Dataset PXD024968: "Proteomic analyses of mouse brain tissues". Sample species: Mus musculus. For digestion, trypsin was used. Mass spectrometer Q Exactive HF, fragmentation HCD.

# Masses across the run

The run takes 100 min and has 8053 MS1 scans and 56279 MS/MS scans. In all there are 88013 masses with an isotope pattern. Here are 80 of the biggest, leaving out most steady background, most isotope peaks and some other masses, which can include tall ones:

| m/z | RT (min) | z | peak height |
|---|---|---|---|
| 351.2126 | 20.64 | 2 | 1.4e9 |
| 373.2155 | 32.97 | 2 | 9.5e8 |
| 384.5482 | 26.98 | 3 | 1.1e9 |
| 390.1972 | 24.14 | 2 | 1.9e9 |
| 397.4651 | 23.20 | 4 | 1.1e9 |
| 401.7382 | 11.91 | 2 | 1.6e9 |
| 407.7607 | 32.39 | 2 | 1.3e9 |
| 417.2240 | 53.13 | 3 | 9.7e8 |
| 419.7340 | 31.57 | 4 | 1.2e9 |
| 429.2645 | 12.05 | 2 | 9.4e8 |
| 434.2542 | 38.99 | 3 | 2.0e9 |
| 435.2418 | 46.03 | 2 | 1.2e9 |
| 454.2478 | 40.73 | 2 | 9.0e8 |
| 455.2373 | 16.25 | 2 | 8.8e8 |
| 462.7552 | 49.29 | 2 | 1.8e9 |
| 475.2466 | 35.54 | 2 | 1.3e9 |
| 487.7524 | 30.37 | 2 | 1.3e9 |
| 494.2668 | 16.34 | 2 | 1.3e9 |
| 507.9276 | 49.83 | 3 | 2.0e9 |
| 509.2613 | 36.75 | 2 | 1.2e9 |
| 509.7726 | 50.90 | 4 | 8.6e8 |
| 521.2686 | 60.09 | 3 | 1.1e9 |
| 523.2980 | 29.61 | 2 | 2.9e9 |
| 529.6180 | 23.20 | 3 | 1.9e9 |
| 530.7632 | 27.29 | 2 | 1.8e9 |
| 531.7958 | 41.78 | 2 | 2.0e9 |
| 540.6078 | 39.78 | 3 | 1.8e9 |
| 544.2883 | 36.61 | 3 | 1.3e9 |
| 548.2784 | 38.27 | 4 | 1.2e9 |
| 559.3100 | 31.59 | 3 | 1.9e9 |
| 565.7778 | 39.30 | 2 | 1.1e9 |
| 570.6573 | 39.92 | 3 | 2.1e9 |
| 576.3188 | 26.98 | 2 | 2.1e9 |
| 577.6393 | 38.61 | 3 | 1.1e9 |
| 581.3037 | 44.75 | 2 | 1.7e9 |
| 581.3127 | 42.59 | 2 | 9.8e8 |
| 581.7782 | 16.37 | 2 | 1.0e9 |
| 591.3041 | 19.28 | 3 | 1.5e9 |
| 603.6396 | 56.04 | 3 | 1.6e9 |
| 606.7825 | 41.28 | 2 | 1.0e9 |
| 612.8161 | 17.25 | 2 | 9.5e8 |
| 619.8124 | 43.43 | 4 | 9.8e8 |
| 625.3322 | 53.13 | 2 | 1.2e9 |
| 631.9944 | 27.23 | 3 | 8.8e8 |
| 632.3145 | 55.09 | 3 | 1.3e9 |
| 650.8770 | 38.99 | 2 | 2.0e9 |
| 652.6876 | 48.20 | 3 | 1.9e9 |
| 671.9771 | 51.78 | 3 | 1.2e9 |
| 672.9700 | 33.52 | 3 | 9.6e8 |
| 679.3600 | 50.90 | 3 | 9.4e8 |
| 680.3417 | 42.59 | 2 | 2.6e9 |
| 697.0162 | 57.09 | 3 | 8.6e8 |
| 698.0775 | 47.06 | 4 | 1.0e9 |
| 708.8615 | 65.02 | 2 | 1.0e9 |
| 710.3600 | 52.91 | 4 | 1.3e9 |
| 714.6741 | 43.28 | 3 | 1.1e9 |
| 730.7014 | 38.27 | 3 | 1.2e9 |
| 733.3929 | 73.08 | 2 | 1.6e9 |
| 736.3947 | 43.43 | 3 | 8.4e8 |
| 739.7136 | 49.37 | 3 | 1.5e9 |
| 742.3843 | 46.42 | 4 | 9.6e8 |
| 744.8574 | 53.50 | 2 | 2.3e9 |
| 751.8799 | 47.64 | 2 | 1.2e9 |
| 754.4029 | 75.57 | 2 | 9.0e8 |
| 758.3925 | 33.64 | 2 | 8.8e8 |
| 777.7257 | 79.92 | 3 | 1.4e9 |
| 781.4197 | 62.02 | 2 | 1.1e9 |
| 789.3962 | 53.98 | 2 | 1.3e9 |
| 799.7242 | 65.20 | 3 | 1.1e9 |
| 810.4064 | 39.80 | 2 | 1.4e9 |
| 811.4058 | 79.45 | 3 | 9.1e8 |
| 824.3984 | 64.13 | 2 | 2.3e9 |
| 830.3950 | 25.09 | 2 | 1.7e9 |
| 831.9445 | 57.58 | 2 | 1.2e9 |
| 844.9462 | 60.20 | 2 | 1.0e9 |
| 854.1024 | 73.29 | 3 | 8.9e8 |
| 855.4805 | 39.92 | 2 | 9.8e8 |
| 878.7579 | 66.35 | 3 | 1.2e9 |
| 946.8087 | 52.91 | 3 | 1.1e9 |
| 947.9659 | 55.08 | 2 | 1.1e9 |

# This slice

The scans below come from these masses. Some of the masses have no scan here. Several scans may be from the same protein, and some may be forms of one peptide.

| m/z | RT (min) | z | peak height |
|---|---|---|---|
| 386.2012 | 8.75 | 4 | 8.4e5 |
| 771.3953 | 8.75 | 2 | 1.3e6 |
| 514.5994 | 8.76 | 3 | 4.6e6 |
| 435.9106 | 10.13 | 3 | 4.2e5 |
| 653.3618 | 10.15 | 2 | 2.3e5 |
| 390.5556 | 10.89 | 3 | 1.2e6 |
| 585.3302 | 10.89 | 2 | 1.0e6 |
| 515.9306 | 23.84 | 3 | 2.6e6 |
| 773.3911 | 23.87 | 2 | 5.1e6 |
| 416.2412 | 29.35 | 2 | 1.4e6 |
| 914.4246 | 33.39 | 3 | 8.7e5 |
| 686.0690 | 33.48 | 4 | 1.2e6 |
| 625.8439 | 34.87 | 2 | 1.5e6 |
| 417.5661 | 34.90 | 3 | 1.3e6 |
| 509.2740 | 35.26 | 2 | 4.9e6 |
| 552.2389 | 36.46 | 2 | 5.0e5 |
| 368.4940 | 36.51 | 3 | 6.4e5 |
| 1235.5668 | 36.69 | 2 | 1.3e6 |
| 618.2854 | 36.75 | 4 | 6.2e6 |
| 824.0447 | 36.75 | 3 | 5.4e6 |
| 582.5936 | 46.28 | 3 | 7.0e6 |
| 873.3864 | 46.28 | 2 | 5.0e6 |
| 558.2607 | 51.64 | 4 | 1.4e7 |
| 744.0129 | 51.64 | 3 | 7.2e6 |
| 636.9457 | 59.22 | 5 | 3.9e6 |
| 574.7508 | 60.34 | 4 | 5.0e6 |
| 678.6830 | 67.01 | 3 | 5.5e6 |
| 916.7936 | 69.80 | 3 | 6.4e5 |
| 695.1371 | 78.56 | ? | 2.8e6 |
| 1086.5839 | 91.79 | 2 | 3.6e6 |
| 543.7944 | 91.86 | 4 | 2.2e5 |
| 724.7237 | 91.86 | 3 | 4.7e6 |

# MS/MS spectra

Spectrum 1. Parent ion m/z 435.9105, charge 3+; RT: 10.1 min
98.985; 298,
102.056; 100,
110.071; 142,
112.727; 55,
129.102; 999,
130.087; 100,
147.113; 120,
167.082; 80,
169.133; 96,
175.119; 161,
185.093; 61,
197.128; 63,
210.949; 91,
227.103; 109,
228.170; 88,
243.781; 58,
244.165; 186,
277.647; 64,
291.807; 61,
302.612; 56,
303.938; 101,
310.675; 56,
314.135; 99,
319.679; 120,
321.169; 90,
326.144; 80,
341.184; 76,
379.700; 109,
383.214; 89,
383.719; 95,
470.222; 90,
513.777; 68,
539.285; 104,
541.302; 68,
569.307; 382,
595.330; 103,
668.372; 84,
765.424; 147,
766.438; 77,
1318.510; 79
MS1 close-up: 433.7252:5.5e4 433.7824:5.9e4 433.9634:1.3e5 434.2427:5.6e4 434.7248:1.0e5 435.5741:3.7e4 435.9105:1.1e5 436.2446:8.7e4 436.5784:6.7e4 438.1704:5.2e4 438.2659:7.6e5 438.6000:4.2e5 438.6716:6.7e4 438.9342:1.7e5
Interpretation: VKSPEPVTSHPK
Confidence: almost certain, 99%
Protein: Titin (Ttn, A2ASS6)
Peak assignments: {"imm E": 102.056, "imm H": 110.071, "y1-18": 129.102, "y1-17": 130.087, "y1": 147.113, "b2": 228.170, "y2": 244.165, "b6-18^2": 310.675, "int. SPE": 314.135, "b6^2": 319.679, "int. TSH": 326.144, "y7^2": 383.214, "b5": 541.302, "y5": 569.307, "y6": 668.372, "y7": 765.424}

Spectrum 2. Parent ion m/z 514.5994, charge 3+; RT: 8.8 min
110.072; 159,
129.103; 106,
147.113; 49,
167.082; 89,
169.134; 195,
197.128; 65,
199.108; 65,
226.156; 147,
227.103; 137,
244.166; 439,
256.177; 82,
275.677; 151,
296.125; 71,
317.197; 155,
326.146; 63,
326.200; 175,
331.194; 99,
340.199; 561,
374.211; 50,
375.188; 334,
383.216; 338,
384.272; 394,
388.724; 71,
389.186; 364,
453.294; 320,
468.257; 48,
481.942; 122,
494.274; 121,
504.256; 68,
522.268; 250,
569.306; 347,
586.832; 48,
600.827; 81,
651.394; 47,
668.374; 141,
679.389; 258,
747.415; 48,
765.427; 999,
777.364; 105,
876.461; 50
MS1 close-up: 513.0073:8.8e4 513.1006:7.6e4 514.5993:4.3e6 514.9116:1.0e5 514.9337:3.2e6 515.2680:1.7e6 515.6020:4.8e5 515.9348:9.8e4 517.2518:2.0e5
Relative to scan 1, the neutral mass is about 236.07 Da heavier. The peaks in common include scan 1's y1, y2, y5, y6, y7 and y7^2. Shifted by that mass: that scan's b5 to 777.364 (b6 here).
Interpretation: RVKS[+79.9663]PEPVTSHPK
Confidence: highly likely, 95%
Protein: Titin (Ttn, A2ASS6)
Peak assignments: {"imm H": 110.072, "y1-18": 129.103, "y1": 147.113, "int. PV-28": 169.134, "int. PV": 197.128, "int. PE-28": 199.108, "y2-18": 226.156, "int. PE": 227.103, "y2": 244.166, "b2": 256.177, "b5-98^2": 275.677, "int. TSH": 326.146, "b6-98^2": 340.199, "y7-18^2": 374.211, "y7^2": 383.216, "b3": 384.272, "b7-98^2": 388.724, "b6^2": 389.186, "b4-98": 453.294, "y4": 468.257, "precursor-98^3": 481.942, "int. PVTSH": 522.268, "y5": 569.306, "b11-98^2": 600.827, "y6": 668.374, "b6-98": 679.389, "y7-18": 747.415, "y7": 765.427, "b6": 777.364, "y8-18": 876.461}

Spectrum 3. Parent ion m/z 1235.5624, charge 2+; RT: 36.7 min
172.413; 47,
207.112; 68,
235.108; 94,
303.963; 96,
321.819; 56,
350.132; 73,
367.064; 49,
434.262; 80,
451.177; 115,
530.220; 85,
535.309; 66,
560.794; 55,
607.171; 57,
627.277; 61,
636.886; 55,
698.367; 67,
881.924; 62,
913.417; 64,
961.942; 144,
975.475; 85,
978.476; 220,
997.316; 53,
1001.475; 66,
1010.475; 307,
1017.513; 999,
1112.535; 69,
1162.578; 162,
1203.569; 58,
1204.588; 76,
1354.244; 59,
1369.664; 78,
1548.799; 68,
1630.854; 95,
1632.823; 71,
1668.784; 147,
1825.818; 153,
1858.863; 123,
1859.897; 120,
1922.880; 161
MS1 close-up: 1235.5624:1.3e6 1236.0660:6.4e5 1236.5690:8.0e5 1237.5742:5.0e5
Interpretation: SFDTPPPPM[+15.9949]DEKHNYYTSISK
Confidence: almost certain, 99%
Protein: Phosphoglycerate mutase 2 (Pgam2, O70250)
Peak assignments: {"a2": 207.112, "b2": 235.108, "b3": 350.132, "y4": 434.262, "b4": 451.177, "b5-18": 530.220, "y5": 535.309, "b6-18": 627.277, "y6": 698.367, "y15^2": 913.417, "y16^2": 961.942, "y8": 975.475, "y17-64^2": 978.476, "y17-18^2": 1001.475, "y17^2": 1010.475, "y9": 1112.535, "y11": 1369.664, "y15": 1825.818, "y16": 1922.880}

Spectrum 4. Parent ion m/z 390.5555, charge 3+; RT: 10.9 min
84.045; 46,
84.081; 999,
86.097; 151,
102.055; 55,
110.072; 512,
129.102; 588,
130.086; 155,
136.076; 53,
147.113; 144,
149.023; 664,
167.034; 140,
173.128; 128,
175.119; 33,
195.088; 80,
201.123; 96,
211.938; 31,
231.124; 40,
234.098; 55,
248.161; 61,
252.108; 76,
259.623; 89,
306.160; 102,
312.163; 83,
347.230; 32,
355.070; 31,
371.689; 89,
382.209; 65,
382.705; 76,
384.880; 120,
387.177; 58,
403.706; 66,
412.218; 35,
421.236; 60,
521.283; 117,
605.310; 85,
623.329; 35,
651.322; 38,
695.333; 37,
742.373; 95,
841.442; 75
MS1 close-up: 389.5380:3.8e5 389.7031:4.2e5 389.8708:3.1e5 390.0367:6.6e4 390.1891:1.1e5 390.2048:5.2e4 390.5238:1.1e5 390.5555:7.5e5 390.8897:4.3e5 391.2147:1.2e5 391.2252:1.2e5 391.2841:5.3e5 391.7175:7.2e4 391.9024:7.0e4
Interpretation: KSIVHEEVTK
Confidence: almost certain, 99%
Protein: Titin (Ttn, A2ASS6)
Peak assignments: {"imm E-18": 84.045, "imm K-17": 84.081, "imm L/I": 86.097, "imm E": 102.055, "imm H": 110.072, "y1-18": 129.102, "y1-17": 130.086, "y1": 147.113, "y2": 248.161, "y3": 347.230, "y6^2": 371.689, "precursor-17^3": 384.880, "b7-17^2": 403.706, "b7^2": 412.218, "y9^2": 521.283, "y5": 605.310, "y6": 742.373, "y7": 841.442}

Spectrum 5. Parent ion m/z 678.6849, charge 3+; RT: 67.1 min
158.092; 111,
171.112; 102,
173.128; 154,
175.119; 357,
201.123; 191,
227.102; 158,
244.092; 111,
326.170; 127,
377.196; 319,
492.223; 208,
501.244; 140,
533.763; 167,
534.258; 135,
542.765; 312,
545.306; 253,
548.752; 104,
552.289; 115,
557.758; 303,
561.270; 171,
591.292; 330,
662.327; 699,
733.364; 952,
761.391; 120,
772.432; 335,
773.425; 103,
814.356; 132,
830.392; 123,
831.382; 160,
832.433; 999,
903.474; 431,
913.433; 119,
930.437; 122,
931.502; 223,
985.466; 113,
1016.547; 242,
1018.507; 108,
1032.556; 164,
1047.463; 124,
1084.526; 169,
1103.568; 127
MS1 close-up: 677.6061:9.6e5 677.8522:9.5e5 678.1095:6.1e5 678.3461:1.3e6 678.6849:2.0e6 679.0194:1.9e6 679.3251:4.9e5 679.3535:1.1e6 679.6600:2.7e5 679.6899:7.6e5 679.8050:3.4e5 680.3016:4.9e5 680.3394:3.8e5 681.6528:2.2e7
Interpretation: RDFKVDQEIMNIIQER
Confidence: highly likely, 90%
Protein: NADH dehydrogenase [ubiquinone] 1 beta subcomplex subunit 10 (Ndufb10, Q9DCS9)
Peak assignments: {"y1-17": 158.092, "y1": 175.119, "b8-17^2": 501.244, "y4": 545.306, "b6": 761.391, "y6": 772.432, "y7": 903.474, "y8": 1016.547, "b8": 1018.507}

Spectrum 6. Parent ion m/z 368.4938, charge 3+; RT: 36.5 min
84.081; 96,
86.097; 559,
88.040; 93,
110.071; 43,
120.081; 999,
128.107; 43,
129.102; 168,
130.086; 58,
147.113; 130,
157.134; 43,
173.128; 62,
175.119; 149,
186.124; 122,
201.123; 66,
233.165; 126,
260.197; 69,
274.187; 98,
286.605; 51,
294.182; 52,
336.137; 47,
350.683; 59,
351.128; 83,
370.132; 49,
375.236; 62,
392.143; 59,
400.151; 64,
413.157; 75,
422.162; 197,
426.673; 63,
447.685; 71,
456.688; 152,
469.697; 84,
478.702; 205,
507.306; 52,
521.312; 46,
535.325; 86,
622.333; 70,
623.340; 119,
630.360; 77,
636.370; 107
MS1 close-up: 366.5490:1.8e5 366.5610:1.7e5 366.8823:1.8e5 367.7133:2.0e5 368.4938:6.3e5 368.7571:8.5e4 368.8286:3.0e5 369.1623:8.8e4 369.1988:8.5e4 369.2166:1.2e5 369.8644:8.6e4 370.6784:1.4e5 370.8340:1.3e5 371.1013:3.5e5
Interpretation: FLGDEETVR plus a calcium ion in place of two protons (+37.947 Da), site not determined
Confidence: highly likely, 90%
Protein: Phosphoglycerate mutase 2 (Pgam2, O70250) (or a close relative)
Peak assignments: {"imm L/I": 86.097, "imm D": 88.040, "imm F": 120.081, "int. TV-28": 173.128, "y1": 175.119, "int. TV": 201.123, "a2": 233.165, "y2": 274.187, "y5^2": 336.137, "y3": 375.236, "y7-18^2": 413.157, "y7^2": 422.162, "y8-18^2": 469.697, "y8^2": 478.702}

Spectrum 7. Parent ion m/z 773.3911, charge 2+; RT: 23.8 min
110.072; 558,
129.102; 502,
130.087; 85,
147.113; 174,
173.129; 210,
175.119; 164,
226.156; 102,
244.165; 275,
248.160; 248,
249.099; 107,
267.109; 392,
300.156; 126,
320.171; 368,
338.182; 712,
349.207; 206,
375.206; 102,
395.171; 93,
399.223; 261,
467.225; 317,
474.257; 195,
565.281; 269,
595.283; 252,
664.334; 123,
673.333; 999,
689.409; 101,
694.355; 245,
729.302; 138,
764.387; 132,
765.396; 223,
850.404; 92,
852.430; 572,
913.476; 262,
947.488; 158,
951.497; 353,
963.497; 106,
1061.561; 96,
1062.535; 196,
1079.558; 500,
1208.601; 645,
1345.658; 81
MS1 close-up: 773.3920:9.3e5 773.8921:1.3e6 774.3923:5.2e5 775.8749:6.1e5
Interpretation: SIHEQVSSISETTK
Confidence: almost certain, 99%
Protein: Titin (Ttn, A2ASS6)
Peak assignments: {"imm H": 110.072, "y1-18": 129.102, "y1-17": 130.087, "y1": 147.113, "a2": 173.129, "y2": 248.160, "int. HE-18": 249.099, "int. HE": 267.109, "b3-18": 320.171, "b3": 338.182, "y3": 349.207, "b4": 467.225, "y5": 565.281, "b5": 595.283, "y12^2": 673.333, "b6": 694.355, "precursor-18^2": 764.387, "y7": 765.396, "b8-18": 850.404, "y8": 852.430, "y9": 951.497, "b9-18": 963.497, "y10-17": 1062.535, "y10": 1079.558, "y11": 1208.601, "y12": 1345.658}

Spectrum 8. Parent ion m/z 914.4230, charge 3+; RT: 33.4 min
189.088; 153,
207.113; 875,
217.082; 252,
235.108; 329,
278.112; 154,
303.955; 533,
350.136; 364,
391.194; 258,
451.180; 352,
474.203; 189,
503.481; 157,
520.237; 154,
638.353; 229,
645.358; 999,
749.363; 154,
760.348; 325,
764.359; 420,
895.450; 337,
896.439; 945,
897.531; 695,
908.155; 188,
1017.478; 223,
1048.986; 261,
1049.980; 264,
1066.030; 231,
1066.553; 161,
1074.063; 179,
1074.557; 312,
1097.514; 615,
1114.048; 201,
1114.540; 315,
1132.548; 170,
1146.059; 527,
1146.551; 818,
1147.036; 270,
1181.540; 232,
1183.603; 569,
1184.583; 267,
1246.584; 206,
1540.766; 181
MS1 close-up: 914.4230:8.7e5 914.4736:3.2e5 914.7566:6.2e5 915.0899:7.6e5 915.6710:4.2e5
Against scan 3, this peptide measures about 271.14 Da heavier. Shared peaks include scan 3's b2, b3 and b4. Moved by the same mass, divided by the ion's charge: that scan's y8 to 1246.584 (y10 here), y15^2 to 1048.986 (y17^2 here), y16^2 to 1097.514 (y18^2 here), y17^2 to 1146.059 (y19^2 here).
Interpretation: SFDTPPPPM[+15.9949]DEKHNYYTSISKDR
Confidence: highly likely, 90%
Protein: Phosphoglycerate mutase 2 (Pgam2, O70250)
Peak assignments: {"a2": 207.113, "b2": 235.108, "b3": 350.136, "b4": 451.180, "y17^2": 1048.986, "y18^2": 1097.514, "y19-64^2": 1114.048, "y9-18": 1114.540, "y9": 1132.548, "y19^2": 1146.059, "y19^2 iso1": 1146.551, "y10": 1246.584}

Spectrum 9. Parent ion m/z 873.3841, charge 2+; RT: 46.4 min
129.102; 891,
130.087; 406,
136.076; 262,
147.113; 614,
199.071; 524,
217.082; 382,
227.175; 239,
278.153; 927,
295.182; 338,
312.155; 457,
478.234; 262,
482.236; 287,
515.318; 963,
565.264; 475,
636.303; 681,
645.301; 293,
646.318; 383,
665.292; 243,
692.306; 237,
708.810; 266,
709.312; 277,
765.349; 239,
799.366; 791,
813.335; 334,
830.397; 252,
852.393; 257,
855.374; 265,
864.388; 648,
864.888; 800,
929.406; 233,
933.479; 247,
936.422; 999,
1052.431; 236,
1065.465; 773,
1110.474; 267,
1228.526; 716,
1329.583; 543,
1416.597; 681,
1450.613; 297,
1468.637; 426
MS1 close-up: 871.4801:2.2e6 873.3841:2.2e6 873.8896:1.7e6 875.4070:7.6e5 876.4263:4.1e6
Interpretation: ESLSTYEHYASAEMK
Confidence: almost certain, 99%
Protein: Titin (Ttn, A2ASS6)
Peak assignments: {"y1-18": 129.102, "y1-17": 130.087, "imm Y": 136.076, "y1": 147.113, "b2-18": 199.071, "b2": 217.082, "y2": 278.153, "b3-18": 312.155, "y4": 478.234, "y5": 565.264, "y6": 636.303, "y11^2": 665.292, "y12^2": 708.810, "y12^2 iso1": 709.312, "y13^2": 765.349, "y7": 799.366, "precursor-18^2": 864.388, "precursor-18^2 iso1": 864.888, "b8-18": 929.406, "y8": 936.422, "y9": 1065.465, "b9": 1110.474, "y10": 1228.526, "y11": 1329.583, "y12": 1416.597, "b13-18": 1450.613, "b13": 1468.637}

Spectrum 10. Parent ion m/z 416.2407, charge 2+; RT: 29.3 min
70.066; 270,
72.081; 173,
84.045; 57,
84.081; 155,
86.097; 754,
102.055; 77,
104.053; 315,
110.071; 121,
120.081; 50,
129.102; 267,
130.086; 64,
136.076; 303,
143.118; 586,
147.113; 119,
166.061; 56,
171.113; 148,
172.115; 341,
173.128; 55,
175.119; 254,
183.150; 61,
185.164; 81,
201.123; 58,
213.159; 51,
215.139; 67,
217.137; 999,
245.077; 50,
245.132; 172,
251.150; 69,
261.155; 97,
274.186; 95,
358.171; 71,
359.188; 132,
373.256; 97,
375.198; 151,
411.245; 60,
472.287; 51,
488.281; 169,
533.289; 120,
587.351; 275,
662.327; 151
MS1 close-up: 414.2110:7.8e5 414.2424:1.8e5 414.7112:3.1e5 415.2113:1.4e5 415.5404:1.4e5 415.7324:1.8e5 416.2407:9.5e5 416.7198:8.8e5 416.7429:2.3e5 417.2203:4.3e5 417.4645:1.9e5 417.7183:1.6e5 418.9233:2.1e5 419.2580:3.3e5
Interpretation: MIVLNNK
Confidence: almost certain, 99%
Protein: SH3 and cysteine-rich domain-containing protein 3 (Stac3, Q8BZ71)
Peak assignments: {"imm V": 72.081, "imm K-17": 84.081, "imm L/I": 86.097, "imm M": 104.053, "y1-18": 129.102, "y1-17": 130.086, "y1": 147.113, "int. IV-28": 185.164, "int. IV": 213.159, "a2": 217.137, "b2": 245.132, "y2": 261.155, "y3-17": 358.171, "y3": 375.198, "y4": 488.281, "y5": 587.351}

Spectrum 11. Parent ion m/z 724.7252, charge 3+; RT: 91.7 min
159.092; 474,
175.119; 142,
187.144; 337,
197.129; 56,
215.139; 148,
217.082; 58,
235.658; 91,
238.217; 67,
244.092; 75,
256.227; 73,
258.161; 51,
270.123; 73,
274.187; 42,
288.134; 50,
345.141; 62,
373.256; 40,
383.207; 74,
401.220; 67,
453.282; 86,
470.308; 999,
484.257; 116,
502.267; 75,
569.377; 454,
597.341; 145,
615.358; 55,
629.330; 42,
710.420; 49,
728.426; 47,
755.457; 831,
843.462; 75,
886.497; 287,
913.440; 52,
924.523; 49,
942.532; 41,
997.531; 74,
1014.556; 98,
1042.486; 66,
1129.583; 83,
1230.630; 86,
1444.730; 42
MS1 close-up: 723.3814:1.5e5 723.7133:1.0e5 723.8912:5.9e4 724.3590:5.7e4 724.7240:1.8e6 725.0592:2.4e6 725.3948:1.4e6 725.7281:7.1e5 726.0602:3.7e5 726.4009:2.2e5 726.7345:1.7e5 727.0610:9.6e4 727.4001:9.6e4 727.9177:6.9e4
Interpretation: TLWTILDVTDQMWVPVVR
Confidence: almost certain, 99%
Protein: Phosphoglycerate mutase 2 (Pgam2, O70250)
Peak assignments: {"imm W": 159.092, "y1": 175.119, "a2": 187.144, "b2-18": 197.129, "b2": 215.139, "int. TD": 217.082, "y4^2": 235.658, "int. DQ": 244.092, "int. WT-18": 270.123, "y2": 274.187, "int. WT": 288.134, "int. TDQ": 345.141, "y3": 373.256, "b3-18": 383.207, "b3": 401.220, "y4-17": 453.282, "y4": 470.308, "b4-18": 484.257, "b4": 502.267, "y5": 569.377, "b5-18": 597.341, "b6-18": 710.420, "y6": 755.457, "b7": 843.462, "y7": 886.497, "b8-18": 924.523, "b8": 942.532, "y8-17": 997.531, "y8": 1014.556, "y9": 1129.583, "y10": 1230.630, "y12": 1444.730}

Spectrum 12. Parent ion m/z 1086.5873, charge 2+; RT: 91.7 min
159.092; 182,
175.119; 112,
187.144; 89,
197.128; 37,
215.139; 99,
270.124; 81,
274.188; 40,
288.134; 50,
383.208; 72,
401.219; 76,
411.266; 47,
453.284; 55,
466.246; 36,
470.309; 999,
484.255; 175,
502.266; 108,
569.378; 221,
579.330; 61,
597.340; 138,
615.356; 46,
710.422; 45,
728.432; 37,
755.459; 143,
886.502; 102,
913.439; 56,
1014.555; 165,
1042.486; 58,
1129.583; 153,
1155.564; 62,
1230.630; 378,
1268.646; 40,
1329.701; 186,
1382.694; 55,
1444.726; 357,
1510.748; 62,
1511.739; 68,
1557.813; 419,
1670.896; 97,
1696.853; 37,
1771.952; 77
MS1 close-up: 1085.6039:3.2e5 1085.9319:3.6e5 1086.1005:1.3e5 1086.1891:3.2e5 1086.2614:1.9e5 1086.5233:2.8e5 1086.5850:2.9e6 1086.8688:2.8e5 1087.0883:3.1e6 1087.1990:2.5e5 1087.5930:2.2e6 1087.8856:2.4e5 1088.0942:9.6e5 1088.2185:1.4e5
The same neutral mass as scan 11, at another charge and at about the same time. The peaks in common include scan 11's y4, y5, y6, y7, y8, y9, y10 and y12.
Interpretation: TLWTILDVTDQMWVPVVR
Confidence: highly likely, 90%
Protein: Phosphoglycerate mutase 2 (Pgam2, O70250)
Peak assignments: {"imm W": 159.092, "y1": 175.119, "a2": 187.144, "b2-18": 197.128, "b2": 215.139, "int. WT-18": 270.124, "y2": 274.188, "int. WT": 288.134, "b3-18": 383.208, "b3": 401.219, "y4-17": 453.284, "y4": 470.309, "b4-18": 484.255, "b4": 502.266, "y5": 569.378, "b5-18": 597.340, "b5": 615.356, "b6-18": 710.422, "b6": 728.432, "y6": 755.459, "y7": 886.502, "y8": 1014.555, "y9": 1129.583, "y10": 1230.630, "b11-18": 1268.646, "y11": 1329.701, "y12": 1444.726, "y13": 1557.813, "y14": 1670.896, "y15": 1771.952}

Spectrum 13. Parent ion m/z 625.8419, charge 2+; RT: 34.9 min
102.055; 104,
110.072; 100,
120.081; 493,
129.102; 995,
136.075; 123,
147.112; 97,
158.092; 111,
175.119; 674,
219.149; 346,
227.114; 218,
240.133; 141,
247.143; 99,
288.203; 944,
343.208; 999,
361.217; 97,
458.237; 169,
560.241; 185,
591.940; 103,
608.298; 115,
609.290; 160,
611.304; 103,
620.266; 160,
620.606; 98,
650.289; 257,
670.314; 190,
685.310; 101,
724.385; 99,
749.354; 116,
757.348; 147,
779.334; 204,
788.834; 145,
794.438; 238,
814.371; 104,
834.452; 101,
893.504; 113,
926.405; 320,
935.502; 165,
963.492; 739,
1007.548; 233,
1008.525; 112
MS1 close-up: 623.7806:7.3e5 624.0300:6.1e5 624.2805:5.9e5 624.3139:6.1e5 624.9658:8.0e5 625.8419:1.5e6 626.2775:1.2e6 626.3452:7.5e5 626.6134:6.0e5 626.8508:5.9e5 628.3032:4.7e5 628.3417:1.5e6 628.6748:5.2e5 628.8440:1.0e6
Interpretation: SRNVYTLEIR
Confidence: highly likely, 90%
Protein: Titin (Ttn, A2ASS6)
Peak assignments: {"imm E": 102.055, "imm Y": 136.075, "y1-17": 158.092, "y1": 175.119, "b2-17": 227.114, "y2": 288.203, "y6": 794.438, "b7": 834.452, "y7": 893.504, "b8": 963.492, "y8": 1007.548}
Likely co-fragmented peptide: VFEKDEAKFEC[+57.0215]EVSR/3 at m/z 624.96, with b2 247.143, y3 361.217, y5 650.289, y6 779.334, y7 926.405

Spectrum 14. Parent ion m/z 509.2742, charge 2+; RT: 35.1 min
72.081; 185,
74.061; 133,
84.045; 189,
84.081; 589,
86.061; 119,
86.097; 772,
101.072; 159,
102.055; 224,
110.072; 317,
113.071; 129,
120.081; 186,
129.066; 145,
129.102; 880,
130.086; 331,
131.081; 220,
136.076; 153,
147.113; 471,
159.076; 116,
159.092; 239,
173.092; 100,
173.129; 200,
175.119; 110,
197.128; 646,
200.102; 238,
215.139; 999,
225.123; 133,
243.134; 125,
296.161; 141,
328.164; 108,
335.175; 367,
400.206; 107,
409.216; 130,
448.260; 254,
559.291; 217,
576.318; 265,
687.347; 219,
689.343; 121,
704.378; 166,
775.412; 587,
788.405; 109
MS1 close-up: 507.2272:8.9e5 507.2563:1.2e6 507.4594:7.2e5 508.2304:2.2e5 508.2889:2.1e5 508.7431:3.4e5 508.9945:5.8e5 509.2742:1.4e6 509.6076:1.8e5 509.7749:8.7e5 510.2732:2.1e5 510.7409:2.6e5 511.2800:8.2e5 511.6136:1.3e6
Interpretation: EIAQQLGMK
Confidence: almost certain, 99%
Protein: NADH dehydrogenase [ubiquinone] 1 alpha subcomplex subunit 10, mitochondrial (Ndufa10, Q99LC3)
Peak assignments: {"imm E-18": 84.045, "imm K-17": 84.081, "imm L/I": 86.097, "imm Q": 101.072, "a1": 102.055, "y1-18": 129.102, "y1-17": 130.086, "y1": 147.113, "int. AQ": 200.102, "a2": 215.139, "b2-18": 225.123, "b2": 243.134, "b3-18": 296.161, "int. AQQ": 328.164, "y3": 335.175, "y4": 448.260, "y5-17": 559.291, "y5": 576.318, "y6-17": 687.347, "y6": 704.378, "y7": 775.412}

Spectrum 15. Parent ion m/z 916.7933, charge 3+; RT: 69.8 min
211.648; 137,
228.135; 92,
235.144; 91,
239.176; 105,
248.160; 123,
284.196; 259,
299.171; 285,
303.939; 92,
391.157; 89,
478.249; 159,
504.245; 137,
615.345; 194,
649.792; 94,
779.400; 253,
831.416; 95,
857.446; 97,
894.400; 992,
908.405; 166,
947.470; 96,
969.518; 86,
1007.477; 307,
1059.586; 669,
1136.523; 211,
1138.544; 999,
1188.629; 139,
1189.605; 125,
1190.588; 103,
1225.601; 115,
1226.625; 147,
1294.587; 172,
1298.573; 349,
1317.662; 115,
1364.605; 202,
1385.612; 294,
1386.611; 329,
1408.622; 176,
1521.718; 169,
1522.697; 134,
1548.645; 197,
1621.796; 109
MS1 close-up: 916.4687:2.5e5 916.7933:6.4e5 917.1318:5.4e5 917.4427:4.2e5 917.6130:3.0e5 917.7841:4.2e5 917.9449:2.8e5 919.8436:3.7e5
Interpretation: ANIAGATDVKWVLNGTELPNSEEYR picked at isotope +1
Confidence: highly likely, 85%
Other contenders: ANIAGATDVKWVLN[+0.9840]GTELPNSEEYR - less likely, 5%
Protein: Titin (Ttn, A2ASS6)
Peak assignments (first sequence): {"b3": 299.171, "y8^2": 504.245, "y7": 894.400, "y8": 1007.477, "y9": 1136.523, "y21^2": 1189.605, "y11": 1294.587, "y12": 1408.622, "y13": 1521.718}

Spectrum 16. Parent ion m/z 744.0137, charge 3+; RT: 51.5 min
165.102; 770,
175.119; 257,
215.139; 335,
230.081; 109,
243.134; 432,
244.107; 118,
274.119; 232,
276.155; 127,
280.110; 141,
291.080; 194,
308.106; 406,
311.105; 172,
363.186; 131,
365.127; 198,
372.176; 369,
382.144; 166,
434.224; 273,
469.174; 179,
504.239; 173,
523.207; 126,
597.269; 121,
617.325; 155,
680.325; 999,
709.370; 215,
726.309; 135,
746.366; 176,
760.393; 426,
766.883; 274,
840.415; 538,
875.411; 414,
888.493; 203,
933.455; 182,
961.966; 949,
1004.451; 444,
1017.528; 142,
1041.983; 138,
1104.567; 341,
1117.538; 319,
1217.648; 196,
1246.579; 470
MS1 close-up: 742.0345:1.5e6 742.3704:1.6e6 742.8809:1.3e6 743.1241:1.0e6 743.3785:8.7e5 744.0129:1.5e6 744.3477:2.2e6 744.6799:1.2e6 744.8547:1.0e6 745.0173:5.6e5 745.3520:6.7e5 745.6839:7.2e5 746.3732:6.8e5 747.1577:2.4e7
Interpretation: FC[+57.0215]GWFDAELSEKGAEEAKR
Confidence: almost certain, 99%
Protein: Phosphoglycerate mutase 2 (Pgam2, O70250)
Peak assignments: {"y1": 175.119, "a2": 280.110, "b2": 308.106, "b3": 365.127, "y13^2": 709.370, "y7": 760.393, "y14^2": 766.883, "y15^2": 840.415, "y8": 888.493, "y16^2": 933.455, "y17^2": 961.966, "y9": 1017.528, "y18^2": 1041.983, "y10": 1104.567, "y11": 1217.648}
Likely co-fragmented peptide: IEELEEEIEAER/2 at m/z 744.86, with b2 243.134, b3 372.176, y4 504.239, y5 617.325, y6 746.366, y7 875.411, y8 1004.451, y9 1117.538, y10 1246.579

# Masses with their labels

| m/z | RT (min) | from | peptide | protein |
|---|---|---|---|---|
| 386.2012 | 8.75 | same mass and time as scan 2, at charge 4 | RVKS[+79.9663]PEPVTSHPK | Ttn |
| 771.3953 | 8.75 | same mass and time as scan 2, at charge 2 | RVKS[+79.9663]PEPVTSHPK | Ttn |
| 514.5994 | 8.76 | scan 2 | RVKS[+79.9663]PEPVTSHPK | Ttn |
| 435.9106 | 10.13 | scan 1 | VKSPEPVTSHPK | Ttn |
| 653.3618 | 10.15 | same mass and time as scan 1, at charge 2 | VKSPEPVTSHPK | Ttn |
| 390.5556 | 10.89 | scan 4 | KSIVHEEVTK | Ttn |
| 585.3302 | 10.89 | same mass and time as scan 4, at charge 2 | KSIVHEEVTK | Ttn |
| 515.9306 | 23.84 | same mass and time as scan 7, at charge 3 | SIHEQVSSISETTK | Ttn |
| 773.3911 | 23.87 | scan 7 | SIHEQVSSISETTK | Ttn |
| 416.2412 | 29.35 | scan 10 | MIVLNNK | Stac3 |
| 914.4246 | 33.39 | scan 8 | SFDTPPPPM[+15.9949]DEKHNYYTSISKDR | Pgam2 |
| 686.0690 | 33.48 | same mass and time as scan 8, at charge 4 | SFDTPPPPM[+15.9949]DEKHNYYTSISKDR | Pgam2 |
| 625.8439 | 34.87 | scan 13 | SRNVYTLEIR | Ttn |
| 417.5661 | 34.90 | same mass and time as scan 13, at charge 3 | SRNVYTLEIR | Ttn |
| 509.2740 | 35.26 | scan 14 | EIAQQLGMK | Ndufa10 |
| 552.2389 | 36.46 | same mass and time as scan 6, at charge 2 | FLGDEETVR, carrying a calcium ion in place of two protons (+37.947 Da) at an undetermined site | Pgam2 (or a close relative) |
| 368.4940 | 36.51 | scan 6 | FLGDEETVR plus a calcium ion in place of two protons (+37.947 Da), site not determined | Pgam2 (or a close relative) |
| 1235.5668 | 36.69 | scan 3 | SFDTPPPPM[+15.9949]DEKHNYYTSISK | Pgam2 |
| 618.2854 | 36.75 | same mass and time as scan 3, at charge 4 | SFDTPPPPM[+15.9949]DEKHNYYTSISK | Pgam2 |
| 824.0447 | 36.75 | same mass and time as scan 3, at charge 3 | SFDTPPPPM[+15.9949]DEKHNYYTSISK | Pgam2 |
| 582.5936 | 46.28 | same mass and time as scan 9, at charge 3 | ESLSTYEHYASAEMK | Ttn |
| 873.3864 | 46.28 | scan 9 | ESLSTYEHYASAEMK | Ttn |
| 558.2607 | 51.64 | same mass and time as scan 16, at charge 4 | FC[+57.0215]GWFDAELSEKGAEEAKR | Pgam2 |
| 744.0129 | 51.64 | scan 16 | FC[+57.0215]GWFDAELSEKGAEEAKR | Pgam2 |
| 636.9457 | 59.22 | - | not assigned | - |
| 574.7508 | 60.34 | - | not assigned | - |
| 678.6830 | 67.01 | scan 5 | RDFKVDQEIMNIIQER | Ndufb10 |
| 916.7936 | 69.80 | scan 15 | ANIAGATDVKWVLNGTELPNSEEYR picked at isotope +1 | Ttn |
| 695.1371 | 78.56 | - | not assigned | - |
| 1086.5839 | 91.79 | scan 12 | TLWTILDVTDQMWVPVVR | Pgam2 |
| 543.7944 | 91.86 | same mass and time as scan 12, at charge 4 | TLWTILDVTDQMWVPVVR | Pgam2 |
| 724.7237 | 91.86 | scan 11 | TLWTILDVTDQMWVPVVR | Pgam2 |

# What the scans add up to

- Scans 1, 2, 4, 7, 9, 13 and 15: 7 peptides of Titin (Ttn, A2ASS6). These scans cover residues 34312-34326, 34473-34485, 34602-34615, 34807-34816, 34849-34873 and 34974-34983 of its 35213 residues.
- Scans 3, 6, 8, 11, 12 and 16: 5 peptides of Phosphoglycerate mutase 2 (Pgam2, O70250). These scans cover residues 22-40, 66-83, 118-140 and 232-240 of its 253 residues. 1 of the peptides could also come from a close relative.